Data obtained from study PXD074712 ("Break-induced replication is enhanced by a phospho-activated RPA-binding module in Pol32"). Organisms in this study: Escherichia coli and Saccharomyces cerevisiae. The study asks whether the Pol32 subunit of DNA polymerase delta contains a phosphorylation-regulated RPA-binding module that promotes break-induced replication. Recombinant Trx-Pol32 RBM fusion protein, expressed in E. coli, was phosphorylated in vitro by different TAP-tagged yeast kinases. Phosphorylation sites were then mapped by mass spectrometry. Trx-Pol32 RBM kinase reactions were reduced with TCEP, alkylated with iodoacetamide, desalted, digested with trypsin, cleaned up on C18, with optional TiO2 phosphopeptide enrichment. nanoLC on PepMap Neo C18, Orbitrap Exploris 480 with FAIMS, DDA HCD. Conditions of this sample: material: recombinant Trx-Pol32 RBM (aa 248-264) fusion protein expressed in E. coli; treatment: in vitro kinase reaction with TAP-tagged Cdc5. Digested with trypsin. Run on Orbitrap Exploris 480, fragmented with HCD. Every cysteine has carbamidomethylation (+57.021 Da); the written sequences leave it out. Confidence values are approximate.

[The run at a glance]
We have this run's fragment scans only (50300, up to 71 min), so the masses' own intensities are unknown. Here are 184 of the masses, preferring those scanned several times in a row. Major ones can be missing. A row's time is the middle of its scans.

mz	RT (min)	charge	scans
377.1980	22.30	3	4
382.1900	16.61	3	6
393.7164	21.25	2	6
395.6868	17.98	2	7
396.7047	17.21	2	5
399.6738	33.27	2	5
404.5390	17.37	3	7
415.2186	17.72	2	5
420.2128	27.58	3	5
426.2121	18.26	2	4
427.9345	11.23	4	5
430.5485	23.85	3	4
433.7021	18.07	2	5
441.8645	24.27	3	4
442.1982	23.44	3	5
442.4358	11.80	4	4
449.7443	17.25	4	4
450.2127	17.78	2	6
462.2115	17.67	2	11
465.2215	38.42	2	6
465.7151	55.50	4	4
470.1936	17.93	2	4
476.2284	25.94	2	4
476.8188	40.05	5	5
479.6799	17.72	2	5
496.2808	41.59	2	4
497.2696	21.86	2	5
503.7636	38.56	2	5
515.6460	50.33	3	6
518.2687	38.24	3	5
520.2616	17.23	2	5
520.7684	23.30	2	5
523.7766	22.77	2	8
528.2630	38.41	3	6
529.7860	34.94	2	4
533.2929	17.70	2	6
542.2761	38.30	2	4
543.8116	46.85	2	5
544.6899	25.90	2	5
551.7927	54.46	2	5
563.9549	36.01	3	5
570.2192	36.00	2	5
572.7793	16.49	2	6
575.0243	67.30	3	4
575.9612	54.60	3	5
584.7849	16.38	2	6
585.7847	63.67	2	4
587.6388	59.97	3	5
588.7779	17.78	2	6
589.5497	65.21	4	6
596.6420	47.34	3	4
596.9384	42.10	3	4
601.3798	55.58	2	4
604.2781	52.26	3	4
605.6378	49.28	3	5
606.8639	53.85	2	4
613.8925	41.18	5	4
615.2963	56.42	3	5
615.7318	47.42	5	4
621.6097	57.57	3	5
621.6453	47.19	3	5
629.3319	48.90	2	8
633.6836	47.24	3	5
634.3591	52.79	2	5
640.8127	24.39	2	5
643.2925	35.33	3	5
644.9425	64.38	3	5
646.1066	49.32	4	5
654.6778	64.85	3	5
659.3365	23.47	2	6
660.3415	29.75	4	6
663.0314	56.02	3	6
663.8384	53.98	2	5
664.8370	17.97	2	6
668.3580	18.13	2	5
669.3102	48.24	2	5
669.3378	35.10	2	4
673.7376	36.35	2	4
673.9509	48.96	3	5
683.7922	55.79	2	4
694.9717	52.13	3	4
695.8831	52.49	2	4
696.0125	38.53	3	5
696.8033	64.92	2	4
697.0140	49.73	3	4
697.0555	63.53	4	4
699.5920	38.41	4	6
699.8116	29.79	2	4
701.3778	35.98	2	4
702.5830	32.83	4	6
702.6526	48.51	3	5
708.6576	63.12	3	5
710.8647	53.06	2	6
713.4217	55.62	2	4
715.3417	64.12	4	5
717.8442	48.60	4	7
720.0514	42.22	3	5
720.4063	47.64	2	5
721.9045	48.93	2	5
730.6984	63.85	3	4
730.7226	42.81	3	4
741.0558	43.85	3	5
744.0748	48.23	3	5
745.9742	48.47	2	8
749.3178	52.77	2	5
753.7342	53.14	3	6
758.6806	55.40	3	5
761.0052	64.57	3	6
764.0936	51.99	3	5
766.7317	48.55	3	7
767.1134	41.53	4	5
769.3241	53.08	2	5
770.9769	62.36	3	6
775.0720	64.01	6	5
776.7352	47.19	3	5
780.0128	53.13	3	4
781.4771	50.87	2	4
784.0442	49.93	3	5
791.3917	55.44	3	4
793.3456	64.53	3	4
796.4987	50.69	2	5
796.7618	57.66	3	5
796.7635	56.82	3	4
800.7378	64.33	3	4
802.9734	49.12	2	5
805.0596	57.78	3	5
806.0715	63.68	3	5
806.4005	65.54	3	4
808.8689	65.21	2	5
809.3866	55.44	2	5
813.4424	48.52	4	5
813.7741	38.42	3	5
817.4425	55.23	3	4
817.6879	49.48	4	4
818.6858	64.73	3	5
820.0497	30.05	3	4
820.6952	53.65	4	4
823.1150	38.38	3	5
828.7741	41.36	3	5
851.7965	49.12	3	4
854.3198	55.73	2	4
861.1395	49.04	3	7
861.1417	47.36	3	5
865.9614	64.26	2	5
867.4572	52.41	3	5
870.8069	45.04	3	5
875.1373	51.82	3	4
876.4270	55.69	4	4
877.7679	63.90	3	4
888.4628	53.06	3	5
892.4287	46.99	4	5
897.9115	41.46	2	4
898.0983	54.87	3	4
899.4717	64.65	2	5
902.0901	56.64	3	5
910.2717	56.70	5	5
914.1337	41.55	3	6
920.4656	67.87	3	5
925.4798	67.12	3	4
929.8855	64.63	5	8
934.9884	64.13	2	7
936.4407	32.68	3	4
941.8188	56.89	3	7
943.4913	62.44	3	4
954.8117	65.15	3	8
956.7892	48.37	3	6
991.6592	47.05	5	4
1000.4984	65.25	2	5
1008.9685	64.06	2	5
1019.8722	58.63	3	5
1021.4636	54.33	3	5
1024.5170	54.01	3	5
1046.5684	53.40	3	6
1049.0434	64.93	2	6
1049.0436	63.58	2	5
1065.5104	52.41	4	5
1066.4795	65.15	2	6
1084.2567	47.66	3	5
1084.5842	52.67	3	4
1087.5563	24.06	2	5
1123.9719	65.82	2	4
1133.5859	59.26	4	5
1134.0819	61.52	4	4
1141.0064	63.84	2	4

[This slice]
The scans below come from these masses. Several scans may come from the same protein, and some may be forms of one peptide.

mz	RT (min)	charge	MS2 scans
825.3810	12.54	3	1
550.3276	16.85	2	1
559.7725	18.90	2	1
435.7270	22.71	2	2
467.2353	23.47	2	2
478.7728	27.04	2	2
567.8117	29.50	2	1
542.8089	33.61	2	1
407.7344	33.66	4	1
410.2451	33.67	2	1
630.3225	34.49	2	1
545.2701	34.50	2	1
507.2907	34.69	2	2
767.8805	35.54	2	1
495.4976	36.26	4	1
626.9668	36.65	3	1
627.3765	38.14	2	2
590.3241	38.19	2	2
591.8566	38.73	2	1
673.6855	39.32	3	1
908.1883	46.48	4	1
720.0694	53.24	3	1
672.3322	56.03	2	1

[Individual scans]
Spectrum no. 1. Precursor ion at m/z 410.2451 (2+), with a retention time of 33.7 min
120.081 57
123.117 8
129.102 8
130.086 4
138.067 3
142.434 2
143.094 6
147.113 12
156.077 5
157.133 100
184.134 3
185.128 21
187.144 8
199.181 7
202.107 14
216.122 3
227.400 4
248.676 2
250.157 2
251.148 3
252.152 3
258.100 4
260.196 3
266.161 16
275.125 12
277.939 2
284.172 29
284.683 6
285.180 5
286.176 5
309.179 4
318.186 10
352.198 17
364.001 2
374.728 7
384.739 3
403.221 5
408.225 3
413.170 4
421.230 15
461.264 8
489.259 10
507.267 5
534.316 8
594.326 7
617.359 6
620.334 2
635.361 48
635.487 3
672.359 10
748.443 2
Peaks accounted for:
147.113,y1 +K
284.172,y2 +H
421.230,y3 +H
534.316,y4 +L
635.361,y5 +T
318.186,y5^2
748.443,y6 +I
374.728,y6^2
185.128,b2 +AI
286.176,b3 +T
129.102,y1-H2O
130.086,y1-NH3
266.161,y2-H2O
403.221,y3-H2O
617.359,y5-H2O
309.179,y5-H2O^2
157.133,a2
251.148,int. LH
275.125,int. HH
352.198,int. TLH
489.259,int. TLHH
Top hit: AITLHHK - firm, 99%
Protein: Bifunctional polymyxin resistance protein ArnA (arnA, P77398)

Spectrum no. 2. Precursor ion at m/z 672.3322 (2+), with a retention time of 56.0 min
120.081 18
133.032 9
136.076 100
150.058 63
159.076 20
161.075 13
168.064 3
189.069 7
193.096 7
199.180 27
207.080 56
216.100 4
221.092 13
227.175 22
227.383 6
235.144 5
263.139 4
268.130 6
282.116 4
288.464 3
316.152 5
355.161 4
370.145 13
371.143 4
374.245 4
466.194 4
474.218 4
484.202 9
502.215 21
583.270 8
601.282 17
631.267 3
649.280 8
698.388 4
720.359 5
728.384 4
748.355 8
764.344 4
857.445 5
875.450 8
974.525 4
Peaks accounted for:
150.058,y1 +M
207.080,y2 +G
370.145,y3 +Y
227.175,b2 +II
374.245,b3 +F
875.450,b8
974.525,b9 +V
189.069,y2-H2O
857.445,b8-H2O
199.180,a2
193.096,int. YG-CO
221.092,int. YG
235.144,int. VY-CO
263.139,int. VY
316.152,int. SEV
502.215,int. PSTSE
601.282,int. PSTSEV
120.081,immonium F
136.076,immonium Y
Top hit: IIFPSTSEVYGM - firm, 99%
Protein: Bifunctional polymyxin resistance protein ArnA (arnA, P77398)

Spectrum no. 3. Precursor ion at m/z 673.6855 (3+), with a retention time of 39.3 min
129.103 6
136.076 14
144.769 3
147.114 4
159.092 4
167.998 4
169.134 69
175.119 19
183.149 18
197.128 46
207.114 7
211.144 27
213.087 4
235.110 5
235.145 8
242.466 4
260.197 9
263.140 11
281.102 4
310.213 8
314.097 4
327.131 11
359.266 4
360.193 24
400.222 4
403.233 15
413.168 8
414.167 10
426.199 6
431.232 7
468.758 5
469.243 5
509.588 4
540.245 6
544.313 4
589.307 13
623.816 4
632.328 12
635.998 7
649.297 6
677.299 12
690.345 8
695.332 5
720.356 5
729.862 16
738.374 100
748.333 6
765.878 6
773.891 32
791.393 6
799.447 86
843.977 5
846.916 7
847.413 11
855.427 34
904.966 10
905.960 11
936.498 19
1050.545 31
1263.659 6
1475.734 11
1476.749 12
Peaks accounted for:
175.119,y1 +R
403.233,y3 +VE
589.307,y4 +W
799.447,y6 +PL
400.222,y6^2
936.498,y7 +H
468.758,y7^2
1050.545,y8 +N
1263.659,y10 +NV
632.328,y10^2
1475.734,y12 +PD
738.374,y12^2
773.891,y13^2 +A
855.427,y14^2 +Y
904.966,y15^2 +V
211.144,b2 +IP
310.213,b3 +V
544.313,b5 +YA
623.816,y10-NH3^2
729.862,y12-NH3^2
846.916,y14-NH3^2
183.149,a2
169.134,int. PV-CO
197.128,int. PV
207.114,int. YA-CO
213.087,int. PD
235.110,int. YA
235.145,int. VY-CO
263.140,int. VY
327.131,int. PDN
360.193,int. PVY
426.199,int. PDNV
677.299,int. PDNVNH
136.076,immonium Y
159.092,immonium W
847.413,y14-NH3^2 isotope
1476.749,y12 isotope
Top hit: IPVYAPDNVNHPLWVER - firm, 99%
Protein: Bifunctional polymyxin resistance protein ArnA (arnA, P77398)

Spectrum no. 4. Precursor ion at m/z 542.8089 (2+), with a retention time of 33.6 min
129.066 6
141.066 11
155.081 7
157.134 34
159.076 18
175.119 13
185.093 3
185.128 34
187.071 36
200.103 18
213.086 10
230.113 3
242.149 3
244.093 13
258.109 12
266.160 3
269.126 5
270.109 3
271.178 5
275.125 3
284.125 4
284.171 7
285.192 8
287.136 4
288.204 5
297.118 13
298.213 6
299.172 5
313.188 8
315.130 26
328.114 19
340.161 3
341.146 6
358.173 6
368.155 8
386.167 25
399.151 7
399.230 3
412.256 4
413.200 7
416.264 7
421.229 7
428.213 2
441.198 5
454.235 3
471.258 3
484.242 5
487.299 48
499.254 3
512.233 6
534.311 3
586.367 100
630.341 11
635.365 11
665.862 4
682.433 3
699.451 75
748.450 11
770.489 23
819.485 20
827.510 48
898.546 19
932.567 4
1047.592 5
Peaks accounted for:
175.119,y1 +R
288.204,y2 +L
416.264,y3 +Q
487.299,y4 +A
586.367,y5 +V
699.451,y6 +I
770.489,y7 +A
827.510,y8 +G
898.546,y9 +A
187.071,b2 +AD
258.109,b3 +A
315.130,b4 +G
386.167,b5 +A
499.254,b6 +I
271.178,y2-NH3
297.118,b4-H2O
368.155,b5-H2O
159.076,a2
230.113,a3
287.136,a4
358.173,a5
471.258,a6
129.066,int. AG
157.134,int. AI-CO
185.128,int. AI
200.103,int. AQ
242.149,int. QL
244.093,int. DAG
299.172,int. VAQ
313.188,int. AQL
412.256,int. IVAQ
Top hit: ADAGAIVAQLR - firm, 99%
Protein: Bifunctional polymyxin resistance protein ArnA (arnA, P77398)

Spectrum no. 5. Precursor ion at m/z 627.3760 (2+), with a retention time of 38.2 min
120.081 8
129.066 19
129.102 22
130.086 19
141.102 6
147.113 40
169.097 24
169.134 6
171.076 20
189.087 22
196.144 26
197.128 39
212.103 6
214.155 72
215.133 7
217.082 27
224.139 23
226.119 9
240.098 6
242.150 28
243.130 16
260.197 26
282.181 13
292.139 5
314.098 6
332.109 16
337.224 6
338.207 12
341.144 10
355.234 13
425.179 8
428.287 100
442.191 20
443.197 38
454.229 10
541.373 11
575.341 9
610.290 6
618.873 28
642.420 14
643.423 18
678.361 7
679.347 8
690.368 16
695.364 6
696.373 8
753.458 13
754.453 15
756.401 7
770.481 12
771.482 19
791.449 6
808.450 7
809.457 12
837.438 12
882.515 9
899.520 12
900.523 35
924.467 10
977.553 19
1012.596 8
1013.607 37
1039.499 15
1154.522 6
Peaks accounted for:
147.113,y1 +K
260.197,y2 +I
428.287,y4 +PA
541.373,y5 +L
642.420,y6 +T
770.481,y7 +Q
899.520,y8 +E
1012.596,y9 +L
242.150,b2 +QL
355.234,b3 +L
129.102,y1-H2O
130.086,y1-NH3
753.458,y7-NH3
224.139,b2-H2O
337.224,b3-H2O
338.207,b3-NH3
808.450,b7-H2O
214.155,a2
141.102,int. PA-CO
169.097,int. PA
282.181,int. LPA
Top hit: QLLEQTLPAIK - firm, 99%
Protein: Bifunctional polymyxin resistance protein ArnA (arnA, P77398)

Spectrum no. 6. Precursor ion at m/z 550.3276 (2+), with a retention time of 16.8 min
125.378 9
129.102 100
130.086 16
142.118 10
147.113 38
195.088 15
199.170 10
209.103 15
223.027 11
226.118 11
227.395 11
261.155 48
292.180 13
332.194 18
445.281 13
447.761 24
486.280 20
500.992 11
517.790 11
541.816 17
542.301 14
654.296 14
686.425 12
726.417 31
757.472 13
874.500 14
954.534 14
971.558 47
Peaks accounted for:
147.113,y1 +K
261.155,y2 +N
445.281,y4 +AL
874.500,y9
971.558,y10 +P
486.280,y10^2
542.301,b6
726.417,b8 +IA
129.102,y1-H2O
130.086,y1-NH3
954.534,y10-NH3
541.816,prec-NH3^2
Top hit: KPGSATIALNK - firm, 99%
Protein: SsrA-binding protein (smpB, P0A834)

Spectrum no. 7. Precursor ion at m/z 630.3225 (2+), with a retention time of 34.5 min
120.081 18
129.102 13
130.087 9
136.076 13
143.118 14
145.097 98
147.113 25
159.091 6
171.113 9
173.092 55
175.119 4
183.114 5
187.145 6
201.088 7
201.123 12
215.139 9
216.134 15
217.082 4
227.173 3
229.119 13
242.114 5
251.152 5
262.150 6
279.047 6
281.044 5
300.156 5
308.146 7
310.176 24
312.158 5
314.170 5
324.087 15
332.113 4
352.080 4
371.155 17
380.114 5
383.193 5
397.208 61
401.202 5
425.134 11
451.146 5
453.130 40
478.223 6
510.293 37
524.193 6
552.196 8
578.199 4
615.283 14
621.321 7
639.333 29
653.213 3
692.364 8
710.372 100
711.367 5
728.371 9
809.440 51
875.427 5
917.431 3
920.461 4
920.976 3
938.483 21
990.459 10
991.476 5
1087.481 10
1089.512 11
Peaks accounted for:
175.119,y1 +R
262.150,y2 +S
478.223,y4 +SE
615.283,y5 +H
308.146,y5^2
728.371,y6 +I
875.427,y7 +F
990.459,y8 +D
1089.512,y9 +V
171.113,b2 +GL
710.372,y6-H2O
143.118,a2
621.321,prec-H2O^2
120.081,immonium F
Top hit: GLVDFIHSESR - firm, 99%
Protein: Formate dehydrogenase-O major subunit (fdoG, P32176)

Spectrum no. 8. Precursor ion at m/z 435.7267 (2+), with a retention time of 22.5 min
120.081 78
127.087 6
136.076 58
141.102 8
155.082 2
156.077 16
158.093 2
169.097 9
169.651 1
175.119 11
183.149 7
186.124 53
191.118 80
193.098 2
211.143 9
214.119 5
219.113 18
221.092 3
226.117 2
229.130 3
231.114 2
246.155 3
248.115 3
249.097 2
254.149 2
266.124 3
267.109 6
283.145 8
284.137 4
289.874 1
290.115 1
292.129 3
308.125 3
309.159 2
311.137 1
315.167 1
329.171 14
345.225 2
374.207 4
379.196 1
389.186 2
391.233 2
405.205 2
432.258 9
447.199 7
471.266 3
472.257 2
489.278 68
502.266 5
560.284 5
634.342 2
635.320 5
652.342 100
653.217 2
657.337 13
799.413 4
Peaks accounted for:
175.119,y1 +R
246.155,y2 +A
345.225,y3 +V
432.258,y4 +S
489.278,y5 +G
652.342,y6 +Y
799.413,y7 +F
219.113,b2 +AF
158.093,y1-NH3
229.130,y2-NH3
471.266,y5-H2O
472.257,y5-NH3
635.320,y6-NH3
191.118,a2
193.098,int. YG-CO
221.092,int. YG
283.145,int. FY-CO
290.115,int. YGS-H2O
308.125,int. YGS
311.137,int. FY
315.167,int. GSVA
120.081,immonium F
136.076,immonium Y
Top hit: AFYGSVAR - firm, 99%
Protein: Bifunctional polymyxin resistance protein ArnA (arnA, P77398)

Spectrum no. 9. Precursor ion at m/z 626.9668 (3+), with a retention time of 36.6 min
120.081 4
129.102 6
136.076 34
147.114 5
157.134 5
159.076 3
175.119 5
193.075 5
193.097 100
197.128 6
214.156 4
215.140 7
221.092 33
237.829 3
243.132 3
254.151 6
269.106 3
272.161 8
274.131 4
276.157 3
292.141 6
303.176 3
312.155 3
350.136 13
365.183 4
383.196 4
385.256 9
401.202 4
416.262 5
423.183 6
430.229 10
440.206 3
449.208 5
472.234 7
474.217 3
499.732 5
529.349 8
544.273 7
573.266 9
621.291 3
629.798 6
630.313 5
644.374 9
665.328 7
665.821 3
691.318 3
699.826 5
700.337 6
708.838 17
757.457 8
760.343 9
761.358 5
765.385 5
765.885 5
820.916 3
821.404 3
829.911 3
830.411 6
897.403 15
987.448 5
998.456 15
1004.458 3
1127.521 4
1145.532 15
Peaks accounted for:
147.114,y1 +K
276.157,y2 +E
430.229,y4 +PG
544.273,y5 +N
760.343,y7 +TD
897.403,y8 +H
449.208,y8^2
998.456,y9 +T
499.732,y9^2
1145.532,y10 +F
573.266,y10^2
629.798,y11^2 +I
665.328,y12^2 +A
708.838,y13^2 +S
765.385,y14^2 +I
829.911,y15^2 +E
221.092,b2 +GY
350.136,b3 +E
621.291,b6 +ISA
129.102,y1-H2O
440.206,y8-H2O^2
1127.521,y10-H2O
699.826,y13-H2O^2
700.337,y13-NH3^2
820.916,y15-H2O^2
821.404,y15-NH3^2
193.097,a2
159.076,int. SA
254.151,int. ISA-H2O
272.161,int. ISA
401.202,int. EISA
120.081,immonium F
136.076,immonium Y
765.885,y14^2 isotope
830.411,y15^2 isotope
Top hit: GYEISAIFTHTDNPGEK - firm, 99%
Protein: Bifunctional polymyxin resistance protein ArnA (arnA, P77398)

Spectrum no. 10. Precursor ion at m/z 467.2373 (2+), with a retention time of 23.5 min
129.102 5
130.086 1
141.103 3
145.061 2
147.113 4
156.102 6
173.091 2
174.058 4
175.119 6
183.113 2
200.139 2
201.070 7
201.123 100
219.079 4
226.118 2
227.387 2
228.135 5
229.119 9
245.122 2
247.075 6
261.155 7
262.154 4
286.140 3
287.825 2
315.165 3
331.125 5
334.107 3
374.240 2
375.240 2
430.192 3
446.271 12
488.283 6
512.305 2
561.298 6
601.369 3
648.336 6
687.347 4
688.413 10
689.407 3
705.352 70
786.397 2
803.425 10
Peaks accounted for:
175.119,y1 +R
262.154,y2 +S
375.240,y3 +I
446.271,y4 +A
561.298,y5 +D
648.336,y6 +S
705.352,y7 +G
229.119,b2 +DI
286.140,b3 +G
245.122,y2-NH3
687.347,y7-H2O
201.123,a2
145.061,int. GS
331.125,int. GSDA
Top hit: DIGSDAISR - firm, 99%
Protein: Bifunctional polymyxin resistance protein ArnA (arnA, P77398)

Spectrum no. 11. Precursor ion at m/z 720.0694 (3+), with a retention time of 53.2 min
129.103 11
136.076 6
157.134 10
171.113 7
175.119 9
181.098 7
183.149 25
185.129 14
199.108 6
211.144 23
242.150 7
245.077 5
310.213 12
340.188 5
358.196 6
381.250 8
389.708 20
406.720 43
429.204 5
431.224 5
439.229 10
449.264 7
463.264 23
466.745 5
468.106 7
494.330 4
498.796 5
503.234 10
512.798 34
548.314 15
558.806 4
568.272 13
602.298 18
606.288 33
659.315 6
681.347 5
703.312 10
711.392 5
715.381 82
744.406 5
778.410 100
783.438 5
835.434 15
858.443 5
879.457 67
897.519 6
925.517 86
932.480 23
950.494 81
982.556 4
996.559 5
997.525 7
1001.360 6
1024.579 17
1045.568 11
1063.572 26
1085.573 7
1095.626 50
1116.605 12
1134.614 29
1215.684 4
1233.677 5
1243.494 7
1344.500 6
Peaks accounted for:
175.119,y1 +R
439.229,y3 +YT
568.272,y4 +E
778.410,y6 +PI
389.708,y6^2
879.457,y7 +T
950.494,y8 +A
1063.572,y9 +I
1134.614,y10 +A
1233.677,y11 +V
503.234,b4
602.298,b5 +V
715.381,b6 +L
358.196,b6^2
406.720,b7^2 +P
925.517,b8 +L
463.264,b8^2
1024.579,b9 +V
512.798,b9^2
1095.626,b10 +A
548.314,b10^2
431.224,y7-H2O^2
932.480,y8-H2O
466.745,y8-H2O^2
1045.568,y9-H2O
1116.605,y10-H2O
558.806,y10-H2O^2
1215.684,y11-H2O
897.519,a8
157.134,int. AI-CO
171.113,int. VA
181.098,int. TP-H2O
183.149,int. LP-CO
185.129,int. AI
199.108,int. TP
211.144,int. LP
310.213,int. VLP
340.188,int. PIE
381.250,int. PLVA
136.076,immonium Y
Top hit: KCDVVLPLVAIATPIEYTR - firm, 99%
Protein: Bifunctional polymyxin resistance protein ArnA (arnA, P77398)

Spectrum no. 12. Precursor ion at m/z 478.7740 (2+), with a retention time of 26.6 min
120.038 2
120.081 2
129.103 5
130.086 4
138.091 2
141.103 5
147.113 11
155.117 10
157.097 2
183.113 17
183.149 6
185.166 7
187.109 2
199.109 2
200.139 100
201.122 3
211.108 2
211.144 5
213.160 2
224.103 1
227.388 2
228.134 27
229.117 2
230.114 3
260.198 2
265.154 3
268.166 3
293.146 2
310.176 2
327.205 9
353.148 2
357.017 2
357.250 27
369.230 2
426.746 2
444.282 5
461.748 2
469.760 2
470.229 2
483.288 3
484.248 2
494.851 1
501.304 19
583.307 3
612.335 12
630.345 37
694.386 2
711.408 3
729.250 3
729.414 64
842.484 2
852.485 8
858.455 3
Peaks accounted for:
147.113,y1 +K
260.198,y2 +I
357.250,y3 +P
444.282,y4 +S
501.304,y5 +G
630.345,y6 +E
729.414,y7 +V
228.134,b2 +NL
327.205,b3 +V
129.103,y1-H2O
130.086,y1-NH3
483.288,y5-H2O
612.335,y6-H2O
711.408,y7-H2O
211.108,b2-NH3
310.176,b3-NH3
200.139,a2
183.149,int. PI-CO
185.166,int. LV-CO
201.122,int. VE-CO
211.144,int. PI
213.160,int. LV
229.117,int. VE
Top hit: NLVEGSPIK - firm, 99%
Protein: Bifunctional polymyxin resistance protein ArnA (arnA, P77398)

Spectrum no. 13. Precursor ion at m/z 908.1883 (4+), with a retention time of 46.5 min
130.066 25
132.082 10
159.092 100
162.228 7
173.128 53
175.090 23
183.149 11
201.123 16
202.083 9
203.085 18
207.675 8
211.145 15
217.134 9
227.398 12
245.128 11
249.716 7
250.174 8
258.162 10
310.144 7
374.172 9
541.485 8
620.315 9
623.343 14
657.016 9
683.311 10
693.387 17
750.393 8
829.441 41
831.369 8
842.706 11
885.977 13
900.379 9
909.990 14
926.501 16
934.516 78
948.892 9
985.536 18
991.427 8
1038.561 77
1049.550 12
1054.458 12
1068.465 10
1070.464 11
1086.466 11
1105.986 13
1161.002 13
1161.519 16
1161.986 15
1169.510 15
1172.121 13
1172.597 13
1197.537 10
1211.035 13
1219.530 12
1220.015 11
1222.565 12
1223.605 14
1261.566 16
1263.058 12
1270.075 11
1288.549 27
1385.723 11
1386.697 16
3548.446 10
Peaks accounted for:
1038.561,y10
693.387,y13^2 +PLH
750.393,y14^2 +N
829.441,y16^2 +GT
885.977,y17^2 +L
934.516,y18^2 +P
623.343,y18^3
657.016,y19^3 +T
1049.550,y20^2 +E
203.085,b2 +MA
1288.549,b11
1219.530,b22-NH3^2
175.090,a2
374.172,int. FPE
Top hit: MAEGPFPEHYEPFETPLGTNPLHPNVISNPAAR - good, 90%
Protein: Formate dehydrogenase-O major subunit (fdoG, P32176)

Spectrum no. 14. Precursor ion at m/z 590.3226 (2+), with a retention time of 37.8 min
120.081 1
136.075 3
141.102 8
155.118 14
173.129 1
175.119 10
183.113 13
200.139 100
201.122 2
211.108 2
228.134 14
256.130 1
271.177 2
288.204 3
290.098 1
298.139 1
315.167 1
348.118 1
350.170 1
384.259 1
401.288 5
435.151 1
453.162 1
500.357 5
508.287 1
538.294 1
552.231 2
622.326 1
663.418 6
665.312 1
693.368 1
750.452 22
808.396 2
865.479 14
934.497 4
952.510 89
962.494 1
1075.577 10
Peaks accounted for:
175.119,y1 +R
288.204,y2 +L
401.288,y3 +L
500.357,y4 +V
663.418,y5 +Y
750.452,y6 +S
865.479,y7 +D
952.510,y8 +S
228.134,b2 +NI
315.167,b3 +S
271.177,y2-NH3
384.259,y3-NH3
934.497,y8-H2O
211.108,b2-NH3
298.139,b3-NH3
200.139,a2
173.129,int. IS-CO
183.113,int. IS-H2O
201.122,int. IS
290.098,int. SDS
350.170,int. SYV
453.162,int. SDSY
136.075,immonium Y
Top hit: NISDSYVLLR - firm, 99%
Protein: SsrA-binding protein (smpB, P0A834)

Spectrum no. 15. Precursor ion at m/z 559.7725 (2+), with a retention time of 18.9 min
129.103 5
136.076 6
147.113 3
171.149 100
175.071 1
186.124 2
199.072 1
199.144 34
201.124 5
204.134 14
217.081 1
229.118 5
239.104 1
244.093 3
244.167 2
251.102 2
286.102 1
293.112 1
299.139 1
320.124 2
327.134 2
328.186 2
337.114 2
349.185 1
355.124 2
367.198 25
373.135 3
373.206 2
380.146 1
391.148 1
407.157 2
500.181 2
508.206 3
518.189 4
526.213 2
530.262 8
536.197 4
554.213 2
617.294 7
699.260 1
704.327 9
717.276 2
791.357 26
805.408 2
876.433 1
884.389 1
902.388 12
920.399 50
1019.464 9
Peaks accounted for:
147.113,y1 +K
204.134,y2 +G
367.198,y3 +Y
530.262,y4 +Y
617.294,y5 +S
704.327,y6 +S
791.357,y7 +S
920.399,y8 +E
1019.464,y9 +V
199.144,b2 +VV
328.186,b3 +E
129.103,y1-H2O
186.124,y2-H2O
349.185,y3-H2O
902.388,y8-H2O
171.149,a2
175.071,int. SS
199.072,int. ES-H2O
201.124,int. VE-CO
217.081,int. ES
229.118,int. VE
251.102,int. SY
299.139,int. YY-CO
327.134,int. YY
391.148,int. ESSS
136.076,immonium Y
Top hit: VVESSSYYGK - firm, 99%
Protein: Bifunctional polymyxin resistance protein ArnA (arnA, P77398)

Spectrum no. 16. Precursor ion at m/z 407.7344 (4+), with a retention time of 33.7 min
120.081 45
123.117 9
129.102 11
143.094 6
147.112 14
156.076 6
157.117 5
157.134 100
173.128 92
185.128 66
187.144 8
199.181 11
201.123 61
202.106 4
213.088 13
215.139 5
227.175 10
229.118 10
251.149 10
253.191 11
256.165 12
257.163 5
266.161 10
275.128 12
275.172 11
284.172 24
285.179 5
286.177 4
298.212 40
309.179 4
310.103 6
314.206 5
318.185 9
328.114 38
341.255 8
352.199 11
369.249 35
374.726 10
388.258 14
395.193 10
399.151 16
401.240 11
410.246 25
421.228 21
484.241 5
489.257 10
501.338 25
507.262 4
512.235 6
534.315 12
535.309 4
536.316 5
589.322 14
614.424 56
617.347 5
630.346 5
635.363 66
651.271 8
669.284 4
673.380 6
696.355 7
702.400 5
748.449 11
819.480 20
Against scan 1, this peptide measures about 808.43 Da heavier. Shared peaks include that scan's y1, y2, y3, y4, y5, y5^2, y6 and y6^2.
Peaks accounted for:
147.112,y1 +K
284.172,y2 +H
421.228,y3 +H
534.315,y4 +L
635.363,y5 +T
318.185,y5^2
748.449,y6 +I
374.726,y6^2
819.480,y7 +A
410.246,y7^2
630.346,y11^2
185.128,b2 +IA
298.212,b3 +I
369.249,b4 +A
696.355,b7 +PDD
129.102,y1-H2O
266.161,y2-H2O
617.347,y5-H2O
309.179,y5-H2O^2
401.240,y7-H2O^2
157.134,a2
341.255,a4
187.144,int. IT-CO
201.123,int. DI-CO
213.088,int. PD
215.139,int. IT
229.118,int. DI
251.149,int. LH
256.165,int. AIA
286.177,int. AIT
328.114,int. PDD
352.199,int. TLH
399.151,int. APDD
489.257,int. TLHH
512.235,int. PDDIA
Top hit: IAIAPDDIAITLHHK - firm, 99%
Protein: Bifunctional polymyxin resistance protein ArnA (arnA, P77398)

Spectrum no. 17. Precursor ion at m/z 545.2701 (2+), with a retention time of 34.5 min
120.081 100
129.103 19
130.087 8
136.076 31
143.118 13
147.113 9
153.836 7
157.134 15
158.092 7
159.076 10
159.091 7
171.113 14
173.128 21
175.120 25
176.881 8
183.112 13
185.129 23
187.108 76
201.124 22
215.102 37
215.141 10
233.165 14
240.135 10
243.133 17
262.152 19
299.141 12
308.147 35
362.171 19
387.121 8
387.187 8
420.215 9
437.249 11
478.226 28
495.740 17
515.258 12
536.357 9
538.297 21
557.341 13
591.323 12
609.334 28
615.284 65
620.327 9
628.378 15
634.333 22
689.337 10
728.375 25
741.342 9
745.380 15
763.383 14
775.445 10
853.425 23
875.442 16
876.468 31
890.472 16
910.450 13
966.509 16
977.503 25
Against scan 7, this peptide measures about 170.10 Da lighter. The peaks in common include that scan's y1, y2, y4, y5, y5^2, y6 and y7.
Peaks accounted for:
175.120,y1 +R
262.152,y2 +S
478.226,y4 +SE
615.284,y5 +H
308.147,y5^2
728.375,y6 +I
875.442,y7 +F
495.740,y8^2 +D
215.102,b2 +VD
362.171,b3 +F
158.092,y1-NH3
299.141,y5-H2O^2
187.108,a2
120.081,immonium F
Top hit: VDFIHSESR - firm, 99%
Protein: Formate dehydrogenase-O major subunit (fdoG, P32176)

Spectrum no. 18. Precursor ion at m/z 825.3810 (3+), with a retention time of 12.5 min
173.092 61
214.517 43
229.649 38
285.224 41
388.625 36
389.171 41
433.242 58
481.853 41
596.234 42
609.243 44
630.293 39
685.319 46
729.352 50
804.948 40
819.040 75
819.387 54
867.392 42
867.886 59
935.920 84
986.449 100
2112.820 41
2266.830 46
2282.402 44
Peaks accounted for:
433.242,y5
685.319,y7 +HD
867.392,y17^2
935.920,y18^2 +H
986.449,y19^2 +T
173.092,b2 +AT
389.171,b4 +DT
729.352,b14^2
819.040,prec-H2O^3
819.387,prec-NH3^3
867.886,y17^2 isotope
Top hit: ATDTLTHATAHAHEHGHHDAGGTK selected as M+1 - good, 90%
Protein: Cytochrome bo(3) ubiquinol oxidase subunit 3 (cyoC, P0ABJ3)

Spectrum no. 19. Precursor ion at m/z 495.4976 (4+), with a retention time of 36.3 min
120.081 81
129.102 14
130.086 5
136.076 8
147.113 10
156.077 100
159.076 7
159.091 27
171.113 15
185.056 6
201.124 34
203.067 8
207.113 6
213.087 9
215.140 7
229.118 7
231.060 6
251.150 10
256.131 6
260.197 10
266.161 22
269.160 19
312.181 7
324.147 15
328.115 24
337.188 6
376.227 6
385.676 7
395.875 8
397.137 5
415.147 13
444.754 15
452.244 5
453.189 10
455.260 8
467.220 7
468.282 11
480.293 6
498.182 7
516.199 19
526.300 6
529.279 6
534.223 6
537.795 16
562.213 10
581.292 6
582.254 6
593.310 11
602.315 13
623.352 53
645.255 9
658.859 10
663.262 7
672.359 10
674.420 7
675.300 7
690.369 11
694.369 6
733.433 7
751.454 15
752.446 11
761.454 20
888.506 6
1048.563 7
Peaks accounted for:
156.077,y1 +H
269.160,y2 +L
455.260,y4 +SV
526.300,y5 +A
623.352,y6 +P
312.181,y6^2
751.454,y7 +K
376.227,y7^2
251.150,y7^3
888.506,y8 +H
444.754,y8^2
537.795,y9^2 +W
602.315,y10^2 +E
658.859,y11^2 +L
516.199,b5
663.262,b6 +F
733.433,y7-H2O
529.279,y9-NH3^2
593.310,y10-H2O^2
498.182,b5-H2O
645.255,b6-H2O
171.113,a2
159.076,int. AS
185.056,int. DS-H2O
203.067,int. DS
213.087,int. PD
231.060,int. DD
256.131,int. PAS
266.161,int. HK
324.147,int. WH
328.115,int. PDD
415.147,int. PDDS
452.244,int. WHK
453.189,int. EWH
468.282,int. PASVL
562.213,int. PDDSF
675.300,int. PDDSFL
120.081,immonium F
159.091,immonium W
Top hit: TPDDSFLEWHKPASVLH - firm, 99%
Protein: Bifunctional polymyxin resistance protein ArnA (arnA, P77398)

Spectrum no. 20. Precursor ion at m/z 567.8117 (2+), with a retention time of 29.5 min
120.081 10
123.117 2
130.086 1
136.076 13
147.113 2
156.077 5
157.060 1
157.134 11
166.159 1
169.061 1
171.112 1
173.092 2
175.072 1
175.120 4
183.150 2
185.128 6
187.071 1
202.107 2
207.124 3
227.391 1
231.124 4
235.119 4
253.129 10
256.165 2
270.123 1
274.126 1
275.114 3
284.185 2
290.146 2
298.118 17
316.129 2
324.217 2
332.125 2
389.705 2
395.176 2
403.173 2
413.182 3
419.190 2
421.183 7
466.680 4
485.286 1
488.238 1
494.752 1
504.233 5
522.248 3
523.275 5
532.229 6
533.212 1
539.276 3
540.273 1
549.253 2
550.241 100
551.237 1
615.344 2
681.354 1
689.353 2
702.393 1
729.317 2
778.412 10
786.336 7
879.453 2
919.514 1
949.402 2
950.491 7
Compared with scan 11, this peptide measures about 1023.58 Da lighter. Shared peaks include scan 11's y1, y6, y6^2, y7 and y8.
Peaks accounted for:
175.120,y1 +R
681.354,y5
778.412,y6 +P
389.705,y6^2
879.453,y7 +T
950.491,y8 +A
185.128,b2 +AI
256.165,b3 +A
551.237,y4-NH3
157.134,a2
136.076,immonium Y
Top hit: AIATPIEYTR - fair, 65%
Protein: Bifunctional polymyxin resistance protein ArnA (arnA, P77398), if the peptide is right

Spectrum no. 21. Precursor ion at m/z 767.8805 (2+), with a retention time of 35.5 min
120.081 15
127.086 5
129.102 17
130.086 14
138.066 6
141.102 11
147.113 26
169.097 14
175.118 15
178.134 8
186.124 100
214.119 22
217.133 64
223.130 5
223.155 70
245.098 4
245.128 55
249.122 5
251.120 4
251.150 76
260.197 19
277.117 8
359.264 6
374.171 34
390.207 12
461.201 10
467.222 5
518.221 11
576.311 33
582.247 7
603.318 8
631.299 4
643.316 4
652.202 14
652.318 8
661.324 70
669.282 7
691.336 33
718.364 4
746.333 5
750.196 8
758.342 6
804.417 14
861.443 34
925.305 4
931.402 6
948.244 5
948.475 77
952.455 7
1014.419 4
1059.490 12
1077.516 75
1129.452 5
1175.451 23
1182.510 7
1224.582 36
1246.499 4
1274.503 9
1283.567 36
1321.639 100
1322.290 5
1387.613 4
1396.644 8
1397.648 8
Peaks accounted for:
175.118,y1 +R
390.207,y4 +GSA
576.311,y6 +SV
691.336,y7 +D
804.417,y8 +I
861.443,y9 +G
948.475,y10 +S
1077.516,y11 +E
1224.582,y12 +F
1321.639,y13 +P
661.324,y13^2
214.119,b2 +NV
652.318,y13-H2O^2
186.124,a2
217.133,int. PF-CO
245.128,int. PF
249.122,int. FE-CO
277.117,int. FE
374.171,int. PFE
461.201,int. PFES
518.221,int. PFESG
120.081,immonium F
Top hit: NVPFESGIDSVGSAR - firm, 99%
Protein: NADH-quinone oxidoreductase subunit A (nuoA, P0AFC5)

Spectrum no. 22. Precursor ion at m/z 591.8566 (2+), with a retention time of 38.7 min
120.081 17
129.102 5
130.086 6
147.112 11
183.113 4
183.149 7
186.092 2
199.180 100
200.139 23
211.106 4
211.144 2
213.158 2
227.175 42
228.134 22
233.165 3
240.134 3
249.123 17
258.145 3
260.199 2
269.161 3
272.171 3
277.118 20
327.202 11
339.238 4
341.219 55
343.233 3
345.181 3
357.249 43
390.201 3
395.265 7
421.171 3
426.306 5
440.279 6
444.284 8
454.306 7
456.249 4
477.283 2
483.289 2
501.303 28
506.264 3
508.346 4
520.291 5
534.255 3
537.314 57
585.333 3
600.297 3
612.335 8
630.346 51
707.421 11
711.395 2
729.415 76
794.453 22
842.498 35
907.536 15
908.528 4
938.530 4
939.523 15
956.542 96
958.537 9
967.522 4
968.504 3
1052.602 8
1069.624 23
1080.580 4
Compared with scan 12, this peptide measures about 226.17 Da heavier. The peaks in common include scan 12's y1, y2, y3, y4, y5, y6 and y7. Moved by the same mass: scan 12's b2 to 454.306 (b4 here).
Peaks accounted for:
147.112,y1 +K
260.199,y2 +I
357.249,y3 +P
444.284,y4 +S
501.303,y5 +G
630.346,y6 +E
729.415,y7 +V
842.498,y8 +L
956.542,y9 +N
1069.624,y10 +L
227.175,b2 +IL
341.219,b3 +N
454.306,b4 +L
129.102,y1-H2O
130.086,y1-NH3
339.238,y3-H2O
483.289,y5-H2O
612.335,y6-H2O
938.530,y9-H2O
939.523,y9-NH3
1052.602,y10-NH3
199.180,a2
426.306,a4
183.149,int. PI-CO
200.139,int. LN-CO
211.144,int. PI
213.158,int. LV
228.134,int. LN
327.202,int. NLV
456.249,int. NLVE
Top hit: ILNLVEGSPIK - firm, 99%
Protein: Bifunctional polymyxin resistance protein ArnA (arnA, P77398)

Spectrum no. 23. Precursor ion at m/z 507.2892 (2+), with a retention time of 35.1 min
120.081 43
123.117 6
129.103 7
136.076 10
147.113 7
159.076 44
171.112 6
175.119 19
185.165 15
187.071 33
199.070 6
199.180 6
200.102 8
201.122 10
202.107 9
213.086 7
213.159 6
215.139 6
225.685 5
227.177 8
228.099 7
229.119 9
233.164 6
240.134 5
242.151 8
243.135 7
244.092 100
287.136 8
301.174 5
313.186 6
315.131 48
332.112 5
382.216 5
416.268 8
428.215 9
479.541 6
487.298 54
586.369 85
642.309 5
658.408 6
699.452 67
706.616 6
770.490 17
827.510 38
Against scan 4, the neutral mass is about 71.04 Da lighter. Shared peaks include scan 4's y1, y4, y5, y6, y7 and y8. Moved by the same mass: scan 4's b3 to 187.071 (b2 here), b4 to 244.092 (b3 here), b5 to 315.131 (b4 here), b6 to 428.215 (b5 here).
Peaks accounted for:
175.119,y1 +R
487.298,y4 +AQL
586.369,y5 +V
699.452,y6 +I
770.490,y7 +A
827.510,y8 +G
187.071,b2 +DA
244.092,b3 +G
315.131,b4 +A
428.215,b5 +I
159.076,a2
287.136,a4
171.112,int. VA
185.165,int. IV-CO
200.102,int. AQ
213.159,int. IV
242.151,int. QL
313.186,int. AQL
Top hit: DAGAIVAQLR - firm, 99%
Protein: Bifunctional polymyxin resistance protein ArnA (arnA, P77398)

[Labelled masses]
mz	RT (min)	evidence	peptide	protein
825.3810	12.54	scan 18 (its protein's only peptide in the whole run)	ATDTLTHATAHAHEHGHHDAGGTK selected as M+1	cyoC (rests on one peptide)
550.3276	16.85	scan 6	KPGSATIALNK	smpB
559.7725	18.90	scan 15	VVESSSYYGK	arnA
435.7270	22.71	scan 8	AFYGSVAR	arnA
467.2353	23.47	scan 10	DIGSDAISR	arnA
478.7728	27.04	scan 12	NLVEGSPIK	arnA
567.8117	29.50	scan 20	AIATPIEYTR (uncertain)	arnA, if the peptide is right
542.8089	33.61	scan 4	ADAGAIVAQLR	arnA
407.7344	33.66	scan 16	IAIAPDDIAITLHHK	arnA
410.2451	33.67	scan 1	AITLHHK	arnA
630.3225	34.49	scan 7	GLVDFIHSESR	fdoG
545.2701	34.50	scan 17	VDFIHSESR	fdoG
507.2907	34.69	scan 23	DAGAIVAQLR	arnA
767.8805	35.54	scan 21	NVPFESGIDSVGSAR	nuoA
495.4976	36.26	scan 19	TPDDSFLEWHKPASVLH	arnA
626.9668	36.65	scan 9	GYEISAIFTHTDNPGEK	arnA
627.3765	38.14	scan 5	QLLEQTLPAIK	arnA
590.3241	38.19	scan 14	NISDSYVLLR	smpB
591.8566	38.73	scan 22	ILNLVEGSPIK	arnA
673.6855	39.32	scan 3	IPVYAPDNVNHPLWVER	arnA
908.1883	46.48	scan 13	MAEGPFPEHYEPFETPLGTNPLHPNVISNPAAR	fdoG
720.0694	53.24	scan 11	KCDVVLPLVAIATPIEYTR	arnA
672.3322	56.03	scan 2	IIFPSTSEVYGM	arnA

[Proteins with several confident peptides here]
- Scans 1, 2, 3, 4, 5, 8, 9, 10, 11, 12, 15, 16, 19, 22 and 23: 15 peptides of Bifunctional polymyxin resistance protein ArnA (arnA, P77398). These scans cover residues 23-47, 54-70, 139-164, 171-181, 202-218, 347-355, 382-400, 427-438, 516-526 and 602-611 of its 660 residues. Scan 20 may belong here too.
- Scans 6 and 14: 2 peptides of SsrA-binding protein (smpB, P0A834). These scans cover residues 8-18 and 50-59 of its 160 residues.
- Scans 7, 13 and 17: 3 peptides of Formate dehydrogenase-O major subunit (fdoG, P32176). These scans cover residues 97-107 and 842-874 of its 1016 residues.